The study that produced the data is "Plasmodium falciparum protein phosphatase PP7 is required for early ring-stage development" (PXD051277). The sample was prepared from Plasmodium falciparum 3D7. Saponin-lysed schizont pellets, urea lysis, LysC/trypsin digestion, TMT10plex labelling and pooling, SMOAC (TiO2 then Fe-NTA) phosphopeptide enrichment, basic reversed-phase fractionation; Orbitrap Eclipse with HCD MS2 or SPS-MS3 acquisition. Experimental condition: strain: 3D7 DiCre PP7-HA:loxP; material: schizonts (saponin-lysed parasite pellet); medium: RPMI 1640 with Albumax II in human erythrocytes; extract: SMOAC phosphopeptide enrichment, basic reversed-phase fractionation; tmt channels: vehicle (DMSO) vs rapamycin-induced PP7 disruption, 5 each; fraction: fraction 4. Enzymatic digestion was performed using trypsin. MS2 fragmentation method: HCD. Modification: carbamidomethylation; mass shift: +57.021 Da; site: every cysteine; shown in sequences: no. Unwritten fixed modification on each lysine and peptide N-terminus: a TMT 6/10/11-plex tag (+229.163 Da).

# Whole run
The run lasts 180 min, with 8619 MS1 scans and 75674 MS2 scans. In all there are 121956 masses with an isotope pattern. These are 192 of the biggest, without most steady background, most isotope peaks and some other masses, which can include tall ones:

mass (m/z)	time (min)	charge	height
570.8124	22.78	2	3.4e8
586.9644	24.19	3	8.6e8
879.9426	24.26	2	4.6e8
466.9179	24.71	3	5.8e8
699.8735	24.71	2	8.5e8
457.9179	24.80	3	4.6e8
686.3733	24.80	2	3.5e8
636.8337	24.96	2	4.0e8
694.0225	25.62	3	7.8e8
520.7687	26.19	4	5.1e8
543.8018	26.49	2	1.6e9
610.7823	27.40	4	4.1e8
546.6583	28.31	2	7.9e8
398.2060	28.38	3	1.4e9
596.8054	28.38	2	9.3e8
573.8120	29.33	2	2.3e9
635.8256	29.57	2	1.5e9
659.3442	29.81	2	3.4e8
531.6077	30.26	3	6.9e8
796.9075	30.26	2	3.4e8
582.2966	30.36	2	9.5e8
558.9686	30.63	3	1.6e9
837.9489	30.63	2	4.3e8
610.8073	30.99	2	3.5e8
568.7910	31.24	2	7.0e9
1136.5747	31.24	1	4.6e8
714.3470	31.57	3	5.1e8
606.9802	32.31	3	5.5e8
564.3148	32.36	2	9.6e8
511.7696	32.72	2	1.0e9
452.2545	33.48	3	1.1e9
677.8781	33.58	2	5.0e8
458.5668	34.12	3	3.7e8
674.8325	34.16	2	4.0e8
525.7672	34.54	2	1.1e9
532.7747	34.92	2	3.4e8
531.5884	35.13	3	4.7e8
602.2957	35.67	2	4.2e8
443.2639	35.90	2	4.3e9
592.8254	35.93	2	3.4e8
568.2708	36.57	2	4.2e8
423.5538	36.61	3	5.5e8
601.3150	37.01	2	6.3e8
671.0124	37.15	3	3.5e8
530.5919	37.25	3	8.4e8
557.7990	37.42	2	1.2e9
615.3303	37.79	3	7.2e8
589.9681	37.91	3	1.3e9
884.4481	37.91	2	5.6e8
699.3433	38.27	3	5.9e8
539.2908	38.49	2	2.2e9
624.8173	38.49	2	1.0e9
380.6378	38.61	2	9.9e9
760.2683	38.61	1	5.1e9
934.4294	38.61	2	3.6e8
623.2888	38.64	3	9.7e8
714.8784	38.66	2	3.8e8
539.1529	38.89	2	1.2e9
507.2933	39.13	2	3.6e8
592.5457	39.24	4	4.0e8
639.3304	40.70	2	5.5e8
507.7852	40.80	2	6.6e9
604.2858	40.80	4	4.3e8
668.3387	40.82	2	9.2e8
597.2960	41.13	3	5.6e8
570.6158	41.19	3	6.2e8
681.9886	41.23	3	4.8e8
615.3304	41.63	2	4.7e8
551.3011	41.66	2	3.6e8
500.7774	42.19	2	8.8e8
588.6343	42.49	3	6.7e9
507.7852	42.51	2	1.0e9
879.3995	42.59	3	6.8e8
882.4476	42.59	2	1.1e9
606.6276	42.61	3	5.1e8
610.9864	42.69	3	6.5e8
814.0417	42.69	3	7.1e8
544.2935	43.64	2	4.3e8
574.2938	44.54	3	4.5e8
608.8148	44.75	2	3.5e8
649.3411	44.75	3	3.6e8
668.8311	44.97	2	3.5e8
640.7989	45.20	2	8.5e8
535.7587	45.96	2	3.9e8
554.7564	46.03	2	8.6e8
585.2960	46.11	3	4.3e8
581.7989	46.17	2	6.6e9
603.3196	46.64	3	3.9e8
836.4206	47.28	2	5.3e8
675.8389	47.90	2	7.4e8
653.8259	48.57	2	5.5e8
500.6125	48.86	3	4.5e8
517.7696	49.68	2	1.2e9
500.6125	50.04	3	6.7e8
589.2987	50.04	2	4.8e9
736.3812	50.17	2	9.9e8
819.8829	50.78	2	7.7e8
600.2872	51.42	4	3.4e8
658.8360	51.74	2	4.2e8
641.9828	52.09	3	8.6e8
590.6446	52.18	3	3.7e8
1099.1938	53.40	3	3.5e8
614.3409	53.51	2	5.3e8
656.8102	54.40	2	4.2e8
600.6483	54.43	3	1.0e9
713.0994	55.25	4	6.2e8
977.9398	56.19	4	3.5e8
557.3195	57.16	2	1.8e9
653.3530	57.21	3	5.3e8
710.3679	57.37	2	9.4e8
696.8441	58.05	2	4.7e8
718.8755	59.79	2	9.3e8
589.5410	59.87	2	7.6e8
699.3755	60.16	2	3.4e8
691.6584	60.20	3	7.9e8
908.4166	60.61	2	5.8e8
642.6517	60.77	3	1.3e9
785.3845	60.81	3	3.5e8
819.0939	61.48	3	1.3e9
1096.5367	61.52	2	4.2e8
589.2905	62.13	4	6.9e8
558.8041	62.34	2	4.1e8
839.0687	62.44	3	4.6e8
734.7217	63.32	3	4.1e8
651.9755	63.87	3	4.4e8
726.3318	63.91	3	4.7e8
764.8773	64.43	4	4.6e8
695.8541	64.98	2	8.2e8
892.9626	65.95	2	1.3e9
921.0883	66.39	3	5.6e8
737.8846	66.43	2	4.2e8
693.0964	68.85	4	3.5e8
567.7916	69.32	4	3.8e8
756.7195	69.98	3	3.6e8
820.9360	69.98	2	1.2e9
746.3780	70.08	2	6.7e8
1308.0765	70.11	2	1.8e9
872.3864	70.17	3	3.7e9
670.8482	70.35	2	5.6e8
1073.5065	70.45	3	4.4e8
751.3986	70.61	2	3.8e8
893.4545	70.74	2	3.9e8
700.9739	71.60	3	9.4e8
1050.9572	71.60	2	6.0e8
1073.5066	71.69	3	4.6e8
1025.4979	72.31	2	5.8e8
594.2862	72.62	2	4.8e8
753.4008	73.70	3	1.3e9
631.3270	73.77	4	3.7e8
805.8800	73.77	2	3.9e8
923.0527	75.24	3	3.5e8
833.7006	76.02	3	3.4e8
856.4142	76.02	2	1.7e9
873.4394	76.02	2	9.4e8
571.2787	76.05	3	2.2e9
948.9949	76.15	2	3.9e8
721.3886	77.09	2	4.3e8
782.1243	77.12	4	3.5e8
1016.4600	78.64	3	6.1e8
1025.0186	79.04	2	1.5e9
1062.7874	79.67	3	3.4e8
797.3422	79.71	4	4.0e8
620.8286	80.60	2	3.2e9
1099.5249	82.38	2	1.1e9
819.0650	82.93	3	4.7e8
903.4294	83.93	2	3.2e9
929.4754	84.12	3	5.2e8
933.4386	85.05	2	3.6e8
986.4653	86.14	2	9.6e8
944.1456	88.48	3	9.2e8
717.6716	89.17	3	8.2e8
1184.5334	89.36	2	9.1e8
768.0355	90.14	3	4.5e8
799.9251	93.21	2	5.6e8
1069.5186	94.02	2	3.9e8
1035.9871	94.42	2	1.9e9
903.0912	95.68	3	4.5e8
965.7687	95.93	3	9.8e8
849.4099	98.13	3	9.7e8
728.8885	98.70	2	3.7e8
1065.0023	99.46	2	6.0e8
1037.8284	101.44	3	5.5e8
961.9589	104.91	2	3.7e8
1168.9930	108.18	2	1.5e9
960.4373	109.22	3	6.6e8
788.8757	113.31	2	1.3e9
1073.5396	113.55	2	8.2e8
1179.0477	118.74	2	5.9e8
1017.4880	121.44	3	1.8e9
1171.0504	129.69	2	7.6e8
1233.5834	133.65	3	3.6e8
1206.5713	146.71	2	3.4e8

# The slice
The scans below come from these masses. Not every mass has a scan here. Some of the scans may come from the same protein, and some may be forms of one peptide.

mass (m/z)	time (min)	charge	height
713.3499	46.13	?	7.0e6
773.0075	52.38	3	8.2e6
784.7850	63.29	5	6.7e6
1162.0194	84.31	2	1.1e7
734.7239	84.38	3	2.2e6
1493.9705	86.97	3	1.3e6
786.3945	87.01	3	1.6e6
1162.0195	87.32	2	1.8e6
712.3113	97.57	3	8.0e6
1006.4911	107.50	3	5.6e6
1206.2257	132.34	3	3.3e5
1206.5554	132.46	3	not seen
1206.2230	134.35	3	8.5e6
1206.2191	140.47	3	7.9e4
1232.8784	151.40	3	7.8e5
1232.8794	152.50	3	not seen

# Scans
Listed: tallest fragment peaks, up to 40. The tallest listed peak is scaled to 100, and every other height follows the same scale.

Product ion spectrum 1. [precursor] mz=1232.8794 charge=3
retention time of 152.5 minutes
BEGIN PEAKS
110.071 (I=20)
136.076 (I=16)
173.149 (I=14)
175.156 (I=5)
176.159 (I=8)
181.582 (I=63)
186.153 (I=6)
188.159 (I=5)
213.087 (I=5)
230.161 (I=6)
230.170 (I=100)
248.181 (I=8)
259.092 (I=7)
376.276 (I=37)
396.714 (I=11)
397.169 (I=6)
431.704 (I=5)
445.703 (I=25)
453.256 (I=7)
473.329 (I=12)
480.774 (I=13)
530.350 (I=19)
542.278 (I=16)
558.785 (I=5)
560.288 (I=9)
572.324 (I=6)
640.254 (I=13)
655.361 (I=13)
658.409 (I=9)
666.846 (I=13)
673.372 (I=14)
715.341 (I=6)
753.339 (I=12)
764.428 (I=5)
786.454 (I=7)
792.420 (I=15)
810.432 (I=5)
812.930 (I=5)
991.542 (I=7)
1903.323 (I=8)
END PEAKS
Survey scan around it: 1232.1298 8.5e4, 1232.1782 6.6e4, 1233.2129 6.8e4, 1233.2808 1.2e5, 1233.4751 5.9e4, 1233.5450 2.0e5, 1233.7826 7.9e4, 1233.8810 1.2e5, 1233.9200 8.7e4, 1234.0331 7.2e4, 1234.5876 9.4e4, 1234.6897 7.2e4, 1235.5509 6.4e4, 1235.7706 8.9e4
Candidates:
#1 S[+79.9663]QDIHILNDTYLY[+79.9663]VTS[+79.9663]DEEGFEQGPK (speculative, 30%)
#2 S[+79.9663]QDIHILNDTYLYVT[+79.9663]S[+79.9663]DEEGFEQGPK (speculative, 25%)
#3 S[+79.9663]QDIHILNDTYLY[+79.9663]VT[+79.9663]SDEEGFEQGPK (speculative, 15%)
#4 S[+79.9663]QDIHILNDTY[+79.9663]LY[+79.9663]VTSDEEGFEQGPK (speculative, 5%)
#5 another sequence or form (speculative, 25%)
Ions assigned (top candidate): y1 376.276, y2 473.329, y3 530.350, y4 658.409, y7 991.542, b1 397.169, b3 640.254, b4 753.339, b5++ 445.703, b7++ 558.785, b3-H3PO4 542.278, b4-H3PO4 655.361, b5-H3PO4 792.420, b5-H3PO4++ 396.714, b6-H3PO4++ 453.256, b12-H3PO4++ 812.930, internal-EE 259.092, immonium H 110.071, immonium Y 136.076, intact tag 230.170

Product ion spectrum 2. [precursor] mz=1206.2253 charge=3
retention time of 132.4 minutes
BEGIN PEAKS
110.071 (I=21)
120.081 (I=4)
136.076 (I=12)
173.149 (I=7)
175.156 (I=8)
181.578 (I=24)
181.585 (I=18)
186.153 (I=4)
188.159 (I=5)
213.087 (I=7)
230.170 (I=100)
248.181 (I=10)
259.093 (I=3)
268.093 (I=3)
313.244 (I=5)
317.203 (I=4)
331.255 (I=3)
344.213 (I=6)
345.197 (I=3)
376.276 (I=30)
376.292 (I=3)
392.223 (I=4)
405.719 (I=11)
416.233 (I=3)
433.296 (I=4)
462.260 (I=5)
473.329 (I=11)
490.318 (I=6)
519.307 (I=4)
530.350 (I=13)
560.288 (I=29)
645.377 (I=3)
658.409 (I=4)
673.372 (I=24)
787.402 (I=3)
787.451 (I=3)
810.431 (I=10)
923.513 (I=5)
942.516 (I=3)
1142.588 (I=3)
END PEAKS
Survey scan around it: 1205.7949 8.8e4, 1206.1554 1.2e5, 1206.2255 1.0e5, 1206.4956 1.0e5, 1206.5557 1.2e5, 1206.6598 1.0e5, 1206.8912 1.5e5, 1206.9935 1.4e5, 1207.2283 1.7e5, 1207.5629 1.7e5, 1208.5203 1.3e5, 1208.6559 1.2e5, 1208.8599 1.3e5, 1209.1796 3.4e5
Candidates:
#1 SQDIHILNDTY[+79.9663]LYVTS[+79.9663]DEEGFEQGPK (speculative, 15%)
#2 SQDIHILNDTY[+79.9663]LY[+79.9663]VTSDEEGFEQGPK (speculative, 15%)
#3 SQDIHILNDTYLY[+79.9663]VTS[+79.9663]DEEGFEQGPK (speculative, 10%)
#4 SQDIHILNDTY[+79.9663]LYVT[+79.9663]SDEEGFEQGPK (speculative, 10%)
#5 another sequence or form (tentative, 50%)
Ions assigned (top candidate): y1 376.276, y2 473.329, y3 530.350, y4 658.409, y5 787.451, b1 317.203, b3 560.288, b4 673.372, b5 810.431, b5++ 405.719, b6 923.513, b6++ 462.260, a4 645.377, internal-EE 259.093, immonium H 110.071, immonium F 120.081, immonium Y 136.076, intact tag 230.170

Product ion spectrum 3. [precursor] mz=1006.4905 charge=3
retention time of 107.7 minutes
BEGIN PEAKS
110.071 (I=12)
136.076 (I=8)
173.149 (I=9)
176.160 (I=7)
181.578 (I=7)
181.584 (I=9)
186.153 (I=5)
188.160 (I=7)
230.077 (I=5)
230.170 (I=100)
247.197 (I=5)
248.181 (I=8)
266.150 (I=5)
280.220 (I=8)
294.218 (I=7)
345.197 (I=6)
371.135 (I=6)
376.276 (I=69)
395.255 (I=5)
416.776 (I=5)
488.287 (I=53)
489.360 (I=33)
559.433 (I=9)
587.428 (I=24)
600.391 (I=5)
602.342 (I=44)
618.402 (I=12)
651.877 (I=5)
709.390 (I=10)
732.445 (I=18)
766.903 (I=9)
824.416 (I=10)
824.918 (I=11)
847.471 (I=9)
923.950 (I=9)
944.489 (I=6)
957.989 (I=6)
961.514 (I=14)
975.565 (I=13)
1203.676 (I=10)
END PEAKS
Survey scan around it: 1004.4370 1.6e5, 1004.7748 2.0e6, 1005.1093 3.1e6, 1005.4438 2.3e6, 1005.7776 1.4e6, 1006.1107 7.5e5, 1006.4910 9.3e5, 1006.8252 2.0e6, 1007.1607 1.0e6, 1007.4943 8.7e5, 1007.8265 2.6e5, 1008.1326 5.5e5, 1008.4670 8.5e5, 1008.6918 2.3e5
Candidates: unassigned

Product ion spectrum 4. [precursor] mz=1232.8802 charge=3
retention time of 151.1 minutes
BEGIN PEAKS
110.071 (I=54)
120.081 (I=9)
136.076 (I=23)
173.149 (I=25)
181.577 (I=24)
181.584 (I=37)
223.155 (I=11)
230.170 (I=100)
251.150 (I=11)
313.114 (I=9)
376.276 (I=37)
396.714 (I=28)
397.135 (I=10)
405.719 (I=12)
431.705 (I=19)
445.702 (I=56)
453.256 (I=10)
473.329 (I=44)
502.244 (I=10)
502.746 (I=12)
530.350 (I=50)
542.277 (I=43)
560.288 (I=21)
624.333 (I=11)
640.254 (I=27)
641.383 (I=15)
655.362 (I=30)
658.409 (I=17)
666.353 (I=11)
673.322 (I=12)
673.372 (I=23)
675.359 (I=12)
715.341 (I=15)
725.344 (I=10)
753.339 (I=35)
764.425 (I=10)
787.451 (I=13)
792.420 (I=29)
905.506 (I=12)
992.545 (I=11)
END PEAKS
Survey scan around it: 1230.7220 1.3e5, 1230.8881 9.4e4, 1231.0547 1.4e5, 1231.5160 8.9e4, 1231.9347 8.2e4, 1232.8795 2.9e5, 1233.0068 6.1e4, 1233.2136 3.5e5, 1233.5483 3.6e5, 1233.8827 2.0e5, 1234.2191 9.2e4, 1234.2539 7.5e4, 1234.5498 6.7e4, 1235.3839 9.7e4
Candidates:
#1 S[+79.9663]QDIHILNDTY[+79.9663]LY[+79.9663]VTSDEEGFEQGPK (speculative, 15%)
#2 S[+79.9663]QDIHILNDTYLY[+79.9663]VTS[+79.9663]DEEGFEQGPK (speculative, 10%)
#3 S[+79.9663]QDIHILNDT[+79.9663]YLYVTS[+79.9663]DEEGFEQGPK (speculative, 10%)
#4 S[+79.9663]QDIHILNDTYLYVT[+79.9663]S[+79.9663]DEEGFEQGPK (speculative, 10%)
#5 another sequence or form (tentative, 55%)
Ions assigned (top candidate): y1 376.276, y2 473.329, y3 530.350, y4 658.409, y5 787.451, b3 640.254, b4 753.339, b5++ 445.702, b6++ 502.244, b9++ 673.322, y4-NH3 641.383, b3-H3PO4 542.277, b4-H3PO4 655.362, b5-H3PO4 792.420, b5-H3PO4++ 396.714, b6-H3PO4 905.506, b6-H3PO4++ 453.256, b9-H3PO4++ 624.333, a4 725.344, internal-IH-CO 223.155, internal-IH 251.150, immonium H 110.071, immonium F 120.081, immonium Y 136.076, intact tag 230.170, b6++ isotope 502.746

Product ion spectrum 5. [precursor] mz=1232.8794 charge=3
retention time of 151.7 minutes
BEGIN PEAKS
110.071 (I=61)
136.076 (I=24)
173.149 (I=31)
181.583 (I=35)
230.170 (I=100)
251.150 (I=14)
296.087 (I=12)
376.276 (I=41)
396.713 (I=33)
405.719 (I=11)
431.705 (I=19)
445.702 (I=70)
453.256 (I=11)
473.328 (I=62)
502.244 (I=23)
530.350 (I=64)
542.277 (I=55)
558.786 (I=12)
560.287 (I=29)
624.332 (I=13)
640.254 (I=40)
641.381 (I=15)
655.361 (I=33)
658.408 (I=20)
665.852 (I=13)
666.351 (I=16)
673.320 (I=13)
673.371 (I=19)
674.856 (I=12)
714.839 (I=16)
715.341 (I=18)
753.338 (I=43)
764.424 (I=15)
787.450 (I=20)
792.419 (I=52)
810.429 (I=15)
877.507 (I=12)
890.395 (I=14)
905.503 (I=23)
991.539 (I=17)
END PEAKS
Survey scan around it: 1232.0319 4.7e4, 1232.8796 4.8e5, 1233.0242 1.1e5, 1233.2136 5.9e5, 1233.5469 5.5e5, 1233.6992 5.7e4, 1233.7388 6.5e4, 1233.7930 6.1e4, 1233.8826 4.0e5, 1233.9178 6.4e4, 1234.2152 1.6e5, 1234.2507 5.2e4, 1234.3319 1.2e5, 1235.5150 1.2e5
Candidates:
#1 S[+79.9663]QDIHILNDTYLY[+79.9663]VTS[+79.9663]DEEGFEQGPK (speculative, 15%)
#2 S[+79.9663]QDIHILNDTYLYVT[+79.9663]S[+79.9663]DEEGFEQGPK (speculative, 15%)
#3 S[+79.9663]QDIHILNDT[+79.9663]YLYVTS[+79.9663]DEEGFEQGPK (speculative, 15%)
#4 S[+79.9663]QDIHILNDTYLY[+79.9663]VT[+79.9663]SDEEGFEQGPK (speculative, 10%)
#5 another sequence or form (tentative, 45%)
Ions assigned (top candidate): y1 376.276, y2 473.328, y3 530.350, y4 658.408, y5 787.450, y7 991.539, b3 640.254, b4 753.338, b5 890.395, b5++ 445.702, b6++ 502.244, b7++ 558.786, b9++ 673.320, y4-NH3 641.381, b3-H3PO4 542.277, b4-H3PO4 655.361, b5-H3PO4 792.419, b5-H3PO4++ 396.713, b6-H3PO4 905.503, b6-H3PO4++ 453.256, b9-H3PO4++ 624.332, b10-H3PO4++ 674.856, b10-H2O++ 714.839, internal-IH 251.150, immonium H 110.071, immonium Y 136.076, intact tag 230.170, b10-H2O++ isotope 715.341

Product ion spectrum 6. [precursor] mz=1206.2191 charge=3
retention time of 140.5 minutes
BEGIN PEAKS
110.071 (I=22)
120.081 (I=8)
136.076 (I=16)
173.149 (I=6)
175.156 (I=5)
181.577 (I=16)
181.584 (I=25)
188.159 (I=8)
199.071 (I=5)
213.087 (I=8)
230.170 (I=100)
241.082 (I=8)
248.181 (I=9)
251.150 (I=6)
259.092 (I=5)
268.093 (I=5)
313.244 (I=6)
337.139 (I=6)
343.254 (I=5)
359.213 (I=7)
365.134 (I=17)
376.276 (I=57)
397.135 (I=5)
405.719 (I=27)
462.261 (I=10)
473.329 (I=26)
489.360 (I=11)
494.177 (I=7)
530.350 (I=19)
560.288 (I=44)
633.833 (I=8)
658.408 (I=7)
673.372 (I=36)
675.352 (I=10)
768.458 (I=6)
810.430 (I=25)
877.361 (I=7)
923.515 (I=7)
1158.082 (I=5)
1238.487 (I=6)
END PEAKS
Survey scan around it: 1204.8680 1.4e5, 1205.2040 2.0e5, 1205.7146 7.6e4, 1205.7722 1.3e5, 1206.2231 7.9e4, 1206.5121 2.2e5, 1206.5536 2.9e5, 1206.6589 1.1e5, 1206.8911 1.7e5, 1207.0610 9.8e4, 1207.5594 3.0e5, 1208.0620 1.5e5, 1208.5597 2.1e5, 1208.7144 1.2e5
Candidates:
#1 SQDIHILNDTY[+79.9663]LY[+79.9663]VTSDEEGFEQGPK (speculative, 15%)
#2 SQDIHILNDTY[+79.9663]LYVTS[+79.9663]DEEGFEQGPK (speculative, 15%)
#3 SQDIHILNDT[+79.9663]YLYVTS[+79.9663]DEEGFEQGPK (speculative, 10%)
#4 SQDIHILNDT[+79.9663]Y[+79.9663]LYVTSDEEGFEQGPK (speculative, 10%)
#5 another sequence or form (tentative, 50%)
Ions assigned (top candidate): y1 376.276, y2 473.329, y3 530.350, y4 658.408, b3 560.288, b4 673.372, b5 810.430, b5++ 405.719, b6 923.515, b6++ 462.261, b10-NH3++ 675.352, internal-EE-H2O 241.082, internal-IH 251.150, internal-EE 259.092, immonium H 110.071, immonium F 120.081, immonium Y 136.076, intact tag 230.170

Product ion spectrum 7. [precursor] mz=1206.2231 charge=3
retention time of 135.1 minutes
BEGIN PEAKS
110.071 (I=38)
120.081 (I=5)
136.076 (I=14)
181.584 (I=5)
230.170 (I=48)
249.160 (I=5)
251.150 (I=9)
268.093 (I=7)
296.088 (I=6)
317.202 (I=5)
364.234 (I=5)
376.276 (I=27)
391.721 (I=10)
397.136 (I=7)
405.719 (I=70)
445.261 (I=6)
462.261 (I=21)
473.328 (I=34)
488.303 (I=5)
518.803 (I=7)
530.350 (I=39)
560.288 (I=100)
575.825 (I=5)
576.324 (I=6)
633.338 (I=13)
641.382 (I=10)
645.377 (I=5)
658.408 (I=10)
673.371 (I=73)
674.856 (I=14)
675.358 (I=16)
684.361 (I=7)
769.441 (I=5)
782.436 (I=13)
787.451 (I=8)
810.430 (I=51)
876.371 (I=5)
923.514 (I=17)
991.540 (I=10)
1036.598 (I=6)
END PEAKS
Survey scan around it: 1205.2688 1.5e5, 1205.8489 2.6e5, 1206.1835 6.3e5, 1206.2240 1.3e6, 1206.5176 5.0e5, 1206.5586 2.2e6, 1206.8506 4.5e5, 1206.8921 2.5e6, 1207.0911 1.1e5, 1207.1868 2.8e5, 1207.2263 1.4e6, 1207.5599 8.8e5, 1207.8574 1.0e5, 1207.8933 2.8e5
Candidates:
#1 SQDIHILNDT[+79.9663]YLYVTS[+79.9663]DEEGFEQGPK (speculative, 35%)
#2 SQDIHILNDT[+79.9663]YLYVT[+79.9663]SDEEGFEQGPK (speculative, 25%)
#3 SQDIHILNDT[+79.9663]YLY[+79.9663]VTSDEEGFEQGPK (speculative, 25%)
#4 SQDIHILNDT[+79.9663]Y[+79.9663]LYVTSDEEGFEQGPK (speculative, 10%)
Ions assigned (top candidate): y1 376.276, y2 473.328, y3 530.350, y4 658.408, y5 787.451, y7 991.540, b1 317.202, b2 445.261, b3 560.288, b4 673.371, b5 810.430, b5++ 405.719, b6 923.514, b6++ 462.261, b7 1036.598, b7++ 518.803, b8++ 575.825, b9++ 633.338, y4-NH3 641.382, y5-H2O 769.441, b10-H3PO4++ 674.856, a4 645.377, a5 782.436, internal-IH 251.150, internal-IHI 364.234, immonium H 110.071, immonium F 120.081, immonium Y 136.076, intact tag 230.170, b8++ isotope 576.324, b10-H3PO4++ isotope 675.358

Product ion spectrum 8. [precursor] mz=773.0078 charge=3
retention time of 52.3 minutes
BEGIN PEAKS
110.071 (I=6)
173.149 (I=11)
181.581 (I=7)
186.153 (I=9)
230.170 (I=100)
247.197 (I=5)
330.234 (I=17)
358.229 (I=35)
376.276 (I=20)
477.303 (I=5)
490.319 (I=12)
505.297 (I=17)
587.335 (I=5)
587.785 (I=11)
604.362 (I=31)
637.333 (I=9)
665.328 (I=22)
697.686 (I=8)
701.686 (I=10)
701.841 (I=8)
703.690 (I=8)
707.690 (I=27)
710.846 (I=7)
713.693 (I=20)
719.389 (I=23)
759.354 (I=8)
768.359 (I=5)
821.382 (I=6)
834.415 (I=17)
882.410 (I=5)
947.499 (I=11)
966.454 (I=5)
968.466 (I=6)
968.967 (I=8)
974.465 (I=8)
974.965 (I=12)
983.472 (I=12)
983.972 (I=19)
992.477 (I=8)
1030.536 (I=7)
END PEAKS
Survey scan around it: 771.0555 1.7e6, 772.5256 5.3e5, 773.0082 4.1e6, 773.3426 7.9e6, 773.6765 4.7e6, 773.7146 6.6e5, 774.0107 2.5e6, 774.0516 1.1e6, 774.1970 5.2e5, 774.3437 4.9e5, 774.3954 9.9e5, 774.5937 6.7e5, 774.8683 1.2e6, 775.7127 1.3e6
Candidates:
#1 QFCSS[+79.9663]NRT[+79.9663]IDDNNK (tentative, 55%)
#2 QFCS[+79.9663]SNRT[+79.9663]IDDNNK (speculative, 35%)
#3 QFCS[+79.9663]S[+79.9663]NRTIDDNNK (speculative, 5%)
Ions assigned (top candidate): y1 376.276, y2 490.319, y3 604.362, y4 719.389, y5 834.415, y6 947.499, b1 358.229, b2 505.297, b3 665.328, y3-NH3 587.335, y7-H3PO4 1030.536, b5-H3PO4 821.382, a1 330.234, a2 477.303, a3 637.333, intact tag 230.170

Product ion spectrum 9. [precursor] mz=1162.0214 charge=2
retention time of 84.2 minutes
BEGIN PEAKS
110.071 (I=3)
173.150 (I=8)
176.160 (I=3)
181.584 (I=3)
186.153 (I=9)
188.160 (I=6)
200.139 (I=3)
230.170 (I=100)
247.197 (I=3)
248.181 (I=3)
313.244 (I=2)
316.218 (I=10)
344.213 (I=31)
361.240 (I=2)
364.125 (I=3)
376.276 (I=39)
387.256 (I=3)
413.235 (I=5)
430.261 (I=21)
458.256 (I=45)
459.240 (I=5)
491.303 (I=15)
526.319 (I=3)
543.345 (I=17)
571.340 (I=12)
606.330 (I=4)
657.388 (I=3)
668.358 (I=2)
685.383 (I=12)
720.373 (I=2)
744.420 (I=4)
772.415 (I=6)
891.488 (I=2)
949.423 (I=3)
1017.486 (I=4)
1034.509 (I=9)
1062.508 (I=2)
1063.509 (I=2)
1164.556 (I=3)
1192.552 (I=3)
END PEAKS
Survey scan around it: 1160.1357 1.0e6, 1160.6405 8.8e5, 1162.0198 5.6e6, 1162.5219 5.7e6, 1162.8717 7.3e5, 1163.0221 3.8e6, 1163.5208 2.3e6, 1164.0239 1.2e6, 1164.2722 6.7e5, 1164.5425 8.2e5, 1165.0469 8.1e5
Candidates:
#1 NNINSFDELS[+79.9663]CNDDK (firm, 99%)
Ions assigned: y1 376.276, y2 491.303, y3 606.330, y4 720.373, b1 344.213, b2 458.256, b3 571.340, b4 685.383, b5 772.415, b7 1034.509, y6-H3PO4 949.423, y7-H3PO4 1062.508, b4-NH3 668.358, b7-NH3 1017.486, a1 316.218, a2 430.261, a3 543.345, a4 657.388, a5 744.420, intact tag 230.170, y7-H3PO4 isotope 1063.509

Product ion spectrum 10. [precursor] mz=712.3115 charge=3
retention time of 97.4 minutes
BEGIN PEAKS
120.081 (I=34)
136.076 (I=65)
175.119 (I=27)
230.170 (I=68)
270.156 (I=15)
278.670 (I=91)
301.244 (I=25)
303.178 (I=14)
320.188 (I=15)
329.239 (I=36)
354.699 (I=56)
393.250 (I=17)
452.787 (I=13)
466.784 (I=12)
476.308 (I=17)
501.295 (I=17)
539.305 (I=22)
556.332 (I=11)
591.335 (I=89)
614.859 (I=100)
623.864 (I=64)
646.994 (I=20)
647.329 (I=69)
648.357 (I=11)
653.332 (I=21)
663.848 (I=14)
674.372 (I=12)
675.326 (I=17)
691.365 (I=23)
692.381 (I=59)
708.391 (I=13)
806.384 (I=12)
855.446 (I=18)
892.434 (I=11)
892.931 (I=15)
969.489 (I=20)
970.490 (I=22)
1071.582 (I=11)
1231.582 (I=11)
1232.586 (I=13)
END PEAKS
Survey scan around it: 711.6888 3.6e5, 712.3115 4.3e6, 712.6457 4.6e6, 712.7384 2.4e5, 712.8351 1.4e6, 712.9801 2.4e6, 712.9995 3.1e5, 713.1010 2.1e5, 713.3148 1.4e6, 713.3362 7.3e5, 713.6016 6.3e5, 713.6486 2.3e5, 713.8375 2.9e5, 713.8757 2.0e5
Candidates:
#1 VFDTYNFDS[+79.9663]T[+79.9663]PRQR (firm, 99%)
Ions assigned: y1 175.119, y2 303.178, y4 556.332, y4++ 278.670, b1 329.239, b2 476.308, b3 591.335, b4 692.381, b5 855.446, b6 969.489, b8 1231.582, y4-NH3 539.305, y4-NH3++ 270.156, y5-H3PO4++ 320.188, b4-H2O 674.372, a1 301.244, immonium F 120.081, immonium Y 136.076, intact tag 230.170, b6 isotope 970.490, b8 isotope 1232.586

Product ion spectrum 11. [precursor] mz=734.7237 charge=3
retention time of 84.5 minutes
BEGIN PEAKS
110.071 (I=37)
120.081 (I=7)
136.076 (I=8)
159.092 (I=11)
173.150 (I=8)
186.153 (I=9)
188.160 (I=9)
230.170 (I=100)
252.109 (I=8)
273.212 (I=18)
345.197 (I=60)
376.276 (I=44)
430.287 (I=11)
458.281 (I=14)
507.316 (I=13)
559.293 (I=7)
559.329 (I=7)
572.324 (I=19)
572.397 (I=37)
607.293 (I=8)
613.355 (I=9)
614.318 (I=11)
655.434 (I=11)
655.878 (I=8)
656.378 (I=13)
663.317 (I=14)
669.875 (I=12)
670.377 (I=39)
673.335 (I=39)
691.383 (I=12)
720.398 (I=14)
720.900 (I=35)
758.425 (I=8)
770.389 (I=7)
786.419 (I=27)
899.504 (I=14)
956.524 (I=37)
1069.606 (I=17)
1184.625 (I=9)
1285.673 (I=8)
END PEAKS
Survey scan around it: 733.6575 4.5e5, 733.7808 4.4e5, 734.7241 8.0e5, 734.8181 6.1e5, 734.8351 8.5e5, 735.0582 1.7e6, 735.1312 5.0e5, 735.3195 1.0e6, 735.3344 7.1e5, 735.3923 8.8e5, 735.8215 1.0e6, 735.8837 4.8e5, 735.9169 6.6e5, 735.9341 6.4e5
Candidates:
#1 EEANILGLHNET[+79.9663]PVK (firm, 99%)
Ions assigned: y1 376.276, y3 572.397, b3 559.293, b4 673.335, b5 786.419, b6 899.504, b7 956.524, b8 1069.606, y4-H3PO4 655.434, a5 758.425, immonium H 110.071, intact tag 230.170

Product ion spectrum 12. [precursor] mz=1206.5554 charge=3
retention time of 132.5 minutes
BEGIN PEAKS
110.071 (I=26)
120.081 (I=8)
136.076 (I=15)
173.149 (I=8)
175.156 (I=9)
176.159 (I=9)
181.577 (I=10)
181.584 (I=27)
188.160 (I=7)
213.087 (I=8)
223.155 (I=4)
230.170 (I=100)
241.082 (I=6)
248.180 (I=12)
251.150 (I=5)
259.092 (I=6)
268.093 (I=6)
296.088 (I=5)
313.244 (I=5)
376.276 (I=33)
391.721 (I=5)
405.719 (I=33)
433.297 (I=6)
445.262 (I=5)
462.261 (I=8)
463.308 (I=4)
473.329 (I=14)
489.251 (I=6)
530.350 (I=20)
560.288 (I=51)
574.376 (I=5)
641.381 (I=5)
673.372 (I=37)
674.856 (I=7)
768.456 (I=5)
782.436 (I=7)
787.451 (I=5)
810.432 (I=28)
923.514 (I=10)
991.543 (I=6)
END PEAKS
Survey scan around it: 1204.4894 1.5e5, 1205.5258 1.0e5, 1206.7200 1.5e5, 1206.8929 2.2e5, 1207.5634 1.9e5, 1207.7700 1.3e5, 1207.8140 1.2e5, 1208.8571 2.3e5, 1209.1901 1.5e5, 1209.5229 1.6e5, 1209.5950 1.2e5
Candidates:
#1 SQDIHILNDT[+79.9663]YLYVTS[+79.9663]DEEGFEQGPK picked at isotope +1 (speculative, 25%)
#2 SQDIHILNDT[+79.9663]Y[+79.9663]LYVTSDEEGFEQGPK picked at isotope +1 (speculative, 15%)
#3 SQDIHILNDT[+79.9663]YLY[+79.9663]VTSDEEGFEQGPK picked at isotope +1 (speculative, 15%)
#4 SQDIHILNDT[+79.9663]YLYVT[+79.9663]SDEEGFEQGPK picked at isotope +1 (speculative, 15%)
#5 another sequence or form (speculative, 30%)
Ions assigned (top candidate): y1 376.276, y2 473.329, y3 530.350, y5 787.451, y7 991.543, b2 445.262, b3 560.288, b4 673.372, b5 810.432, b5++ 405.719, b6 923.514, b6++ 462.261, y4-NH3 641.381, b10-H3PO4++ 674.856, a5 782.436, internal-IH-CO 223.155, internal-EE-H2O 241.082, internal-IH 251.150, internal-EE 259.092, immonium H 110.071, immonium F 120.081, immonium Y 136.076, intact tag 230.170

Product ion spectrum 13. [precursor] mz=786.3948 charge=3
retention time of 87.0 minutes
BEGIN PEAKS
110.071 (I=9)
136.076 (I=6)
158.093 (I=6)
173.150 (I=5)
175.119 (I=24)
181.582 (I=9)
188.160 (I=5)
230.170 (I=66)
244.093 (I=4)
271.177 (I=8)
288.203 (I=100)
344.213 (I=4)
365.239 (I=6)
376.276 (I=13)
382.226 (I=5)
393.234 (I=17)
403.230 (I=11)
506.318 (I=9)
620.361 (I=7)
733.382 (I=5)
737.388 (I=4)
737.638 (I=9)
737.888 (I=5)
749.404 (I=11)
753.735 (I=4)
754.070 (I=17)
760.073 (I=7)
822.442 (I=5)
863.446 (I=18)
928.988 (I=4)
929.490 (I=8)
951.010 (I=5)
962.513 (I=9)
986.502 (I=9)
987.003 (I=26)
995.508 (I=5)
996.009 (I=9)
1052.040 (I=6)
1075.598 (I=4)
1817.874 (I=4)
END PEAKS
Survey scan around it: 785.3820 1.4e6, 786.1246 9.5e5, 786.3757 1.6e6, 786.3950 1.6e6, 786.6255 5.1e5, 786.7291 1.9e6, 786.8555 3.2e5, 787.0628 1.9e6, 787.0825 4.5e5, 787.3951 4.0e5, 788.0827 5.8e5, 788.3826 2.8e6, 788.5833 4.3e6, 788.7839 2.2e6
Candidates:
#1 YINENVIVRENS[+79.9663]VDDLR (firm, 99%)
Ions assigned: y1 175.119, y2 288.203, y3 403.230, b1 393.234, b2 506.318, b3 620.361, b4 749.404, b5 863.446, b6 962.513, b7 1075.598, y1-NH3 158.093, y2-NH3 271.177, b14-H3PO4++ 928.988, b15-H3PO4++ 986.502, a1 365.239, p-H3PO4+++ 753.735, internal-NE 244.093, immonium Y 136.076, intact tag 230.170, b14-H3PO4++ isotope 929.490

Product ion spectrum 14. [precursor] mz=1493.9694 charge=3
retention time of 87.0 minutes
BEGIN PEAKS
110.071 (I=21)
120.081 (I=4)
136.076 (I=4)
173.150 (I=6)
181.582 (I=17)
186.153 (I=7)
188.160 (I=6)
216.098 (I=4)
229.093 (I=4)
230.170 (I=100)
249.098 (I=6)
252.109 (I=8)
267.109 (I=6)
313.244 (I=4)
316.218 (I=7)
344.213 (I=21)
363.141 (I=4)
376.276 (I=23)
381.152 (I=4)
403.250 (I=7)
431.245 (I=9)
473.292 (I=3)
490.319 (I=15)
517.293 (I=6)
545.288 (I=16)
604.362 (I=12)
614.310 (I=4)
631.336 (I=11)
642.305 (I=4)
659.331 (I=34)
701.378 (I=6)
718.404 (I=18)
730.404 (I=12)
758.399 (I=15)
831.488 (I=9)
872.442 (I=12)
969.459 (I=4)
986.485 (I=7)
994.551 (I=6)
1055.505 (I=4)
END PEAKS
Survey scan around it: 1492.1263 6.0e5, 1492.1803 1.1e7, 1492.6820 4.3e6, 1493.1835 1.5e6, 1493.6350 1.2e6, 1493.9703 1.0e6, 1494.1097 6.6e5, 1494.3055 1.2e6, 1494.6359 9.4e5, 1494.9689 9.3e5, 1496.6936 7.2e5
Candidates: not identified

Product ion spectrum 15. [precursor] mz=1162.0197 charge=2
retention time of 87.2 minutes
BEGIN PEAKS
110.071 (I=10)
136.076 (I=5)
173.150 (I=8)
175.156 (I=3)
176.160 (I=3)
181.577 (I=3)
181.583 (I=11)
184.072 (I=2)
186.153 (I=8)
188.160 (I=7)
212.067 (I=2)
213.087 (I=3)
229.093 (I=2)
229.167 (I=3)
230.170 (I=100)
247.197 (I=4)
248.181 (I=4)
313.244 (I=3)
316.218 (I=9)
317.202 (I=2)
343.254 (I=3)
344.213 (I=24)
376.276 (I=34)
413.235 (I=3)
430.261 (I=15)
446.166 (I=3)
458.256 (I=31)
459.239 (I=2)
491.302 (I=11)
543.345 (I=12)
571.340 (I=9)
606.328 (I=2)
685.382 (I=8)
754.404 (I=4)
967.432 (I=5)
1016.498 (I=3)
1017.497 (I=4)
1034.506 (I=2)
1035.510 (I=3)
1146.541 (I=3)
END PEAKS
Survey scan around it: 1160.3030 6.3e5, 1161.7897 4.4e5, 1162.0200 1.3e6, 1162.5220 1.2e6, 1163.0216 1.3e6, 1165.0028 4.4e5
The same precursor as scan 9, but 3 min later. A modification may sit on another residue here, which would move the fragments between the two sites. The peaks in common include scan 9's b1, b2, b3, b4, y1, y2 and y3.
Candidates:
#1 NNINS[+79.9663]FDELSCNDDK (good, 90%)
#2 NNINSFDELS[+79.9663]CNDDK (speculative, 5%)
Ions assigned (top candidate): y1 376.276, y2 491.302, y3 606.328, y6 967.432, b1 344.213, b2 458.256, b3 571.340, b4 685.382, b5-H3PO4 754.404, b7-H3PO4 1016.498, a1 316.218, a2 430.261, a3 543.345, intact tag 230.170

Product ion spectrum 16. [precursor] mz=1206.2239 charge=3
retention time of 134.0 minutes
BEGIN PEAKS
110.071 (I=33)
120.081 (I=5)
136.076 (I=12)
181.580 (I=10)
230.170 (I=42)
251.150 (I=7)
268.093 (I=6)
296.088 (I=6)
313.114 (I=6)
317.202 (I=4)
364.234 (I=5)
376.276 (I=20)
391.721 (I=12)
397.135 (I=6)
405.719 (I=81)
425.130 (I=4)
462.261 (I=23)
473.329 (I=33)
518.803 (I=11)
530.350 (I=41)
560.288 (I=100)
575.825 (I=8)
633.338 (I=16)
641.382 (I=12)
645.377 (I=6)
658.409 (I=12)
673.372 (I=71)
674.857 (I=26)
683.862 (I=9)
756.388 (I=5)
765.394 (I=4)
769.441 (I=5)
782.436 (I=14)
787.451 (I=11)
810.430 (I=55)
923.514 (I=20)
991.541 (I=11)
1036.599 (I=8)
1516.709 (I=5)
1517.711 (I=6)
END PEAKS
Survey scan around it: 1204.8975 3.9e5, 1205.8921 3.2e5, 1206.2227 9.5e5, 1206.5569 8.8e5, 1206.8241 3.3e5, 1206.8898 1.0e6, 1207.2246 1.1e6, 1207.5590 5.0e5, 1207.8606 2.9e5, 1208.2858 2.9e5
Candidates:
#1 SQDIHILNDT[+79.9663]YLYVTS[+79.9663]DEEGFEQGPK (speculative, 35%)
#2 SQDIHILNDT[+79.9663]YLYVT[+79.9663]SDEEGFEQGPK (speculative, 20%)
#3 SQDIHILNDT[+79.9663]YLY[+79.9663]VTSDEEGFEQGPK (speculative, 15%)
#4 SQDIHILNDTYLYVT[+79.9663]S[+79.9663]DEEGFEQGPK (speculative, 10%)
#5 another sequence or form (speculative, 20%)
Ions assigned (top candidate): y1 376.276, y2 473.329, y3 530.350, y4 658.409, y5 787.451, y7 991.541, b1 317.202, b3 560.288, b4 673.372, b5 810.430, b5++ 405.719, b6 923.514, b6++ 462.261, b7 1036.599, b7++ 518.803, b8++ 575.825, b9++ 633.338, y4-NH3 641.382, y5-H2O 769.441, b10-H3PO4++ 674.857, b11-H3PO4++ 756.388, a4 645.377, a5 782.436, internal-IH 251.150, internal-IHI 364.234, immonium H 110.071, immonium F 120.081, immonium Y 136.076, intact tag 230.170

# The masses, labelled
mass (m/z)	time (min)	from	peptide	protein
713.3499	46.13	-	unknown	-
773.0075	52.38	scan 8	QFCSS[+79.9663]NRT[+79.9663]IDDNNK (site uncertain)	Protein phosphatase PPM11, putative (Q8I5V9)
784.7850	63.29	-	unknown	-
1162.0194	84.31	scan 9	NNINSFDELS[+79.9663]CNDDK	Protein phosphatase PPM11, putative (Q8I5V9)
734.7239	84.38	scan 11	EEANILGLHNET[+79.9663]PVK	Protein phosphatase PPM11, putative (Q8I5V9)
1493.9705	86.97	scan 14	unknown	-
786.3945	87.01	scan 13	YINENVIVRENS[+79.9663]VDDLR	Protein phosphatase PPM11, putative (Q8I5V9)
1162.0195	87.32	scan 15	NNINS[+79.9663]FDELSCNDDK (site uncertain)	Protein phosphatase PPM11, putative (Q8I5V9)
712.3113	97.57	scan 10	VFDTYNFDS[+79.9663]T[+79.9663]PRQR	Protein phosphatase PPM11, putative (Q8I5V9)
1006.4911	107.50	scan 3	unknown	-
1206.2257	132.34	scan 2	SQDIHILNDTY[+79.9663]LYVTS[+79.9663]DEEGFEQGPK (only a guess)	Protein phosphatase PPM11, putative (Q8I5V9), if the peptide is right
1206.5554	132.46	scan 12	SQDIHILNDT[+79.9663]YLYVTS[+79.9663]DEEGFEQGPK picked at isotope +1 (only a guess)	Protein phosphatase PPM11, putative (Q8I5V9), if the peptide is right
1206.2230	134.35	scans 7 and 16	SQDIHILNDT[+79.9663]YLYVTS[+79.9663]DEEGFEQGPK (site uncertain)	Protein phosphatase PPM11, putative (Q8I5V9)
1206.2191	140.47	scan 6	SQDIHILNDTY[+79.9663]LY[+79.9663]VTSDEEGFEQGPK (only a guess)	Protein phosphatase PPM11, putative (Q8I5V9), if the peptide is right
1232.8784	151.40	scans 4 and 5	S[+79.9663]QDIHILNDTYLY[+79.9663]VTS[+79.9663]DEEGFEQGPK (only a guess)	Protein phosphatase PPM11, putative (Q8I5V9), if the peptide is right
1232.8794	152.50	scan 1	S[+79.9663]QDIHILNDTYLY[+79.9663]VTS[+79.9663]DEEGFEQGPK (only a guess)	Protein phosphatase PPM11, putative (Q8I5V9), if the peptide is right

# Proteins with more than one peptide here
- Scans 7, 8, 9, 10, 11, 13 and 15: 6 peptides of Protein phosphatase PPM11, putative (PF3D7_1208900, Q8I5V9). These scans cover residues 601-615, 619-644, 671-684, 723-739, 1288-1301 and 1352-1366 of its 1442 residues. Scans 1, 2, 4, 5, 6, 12 and 16 may belong here too.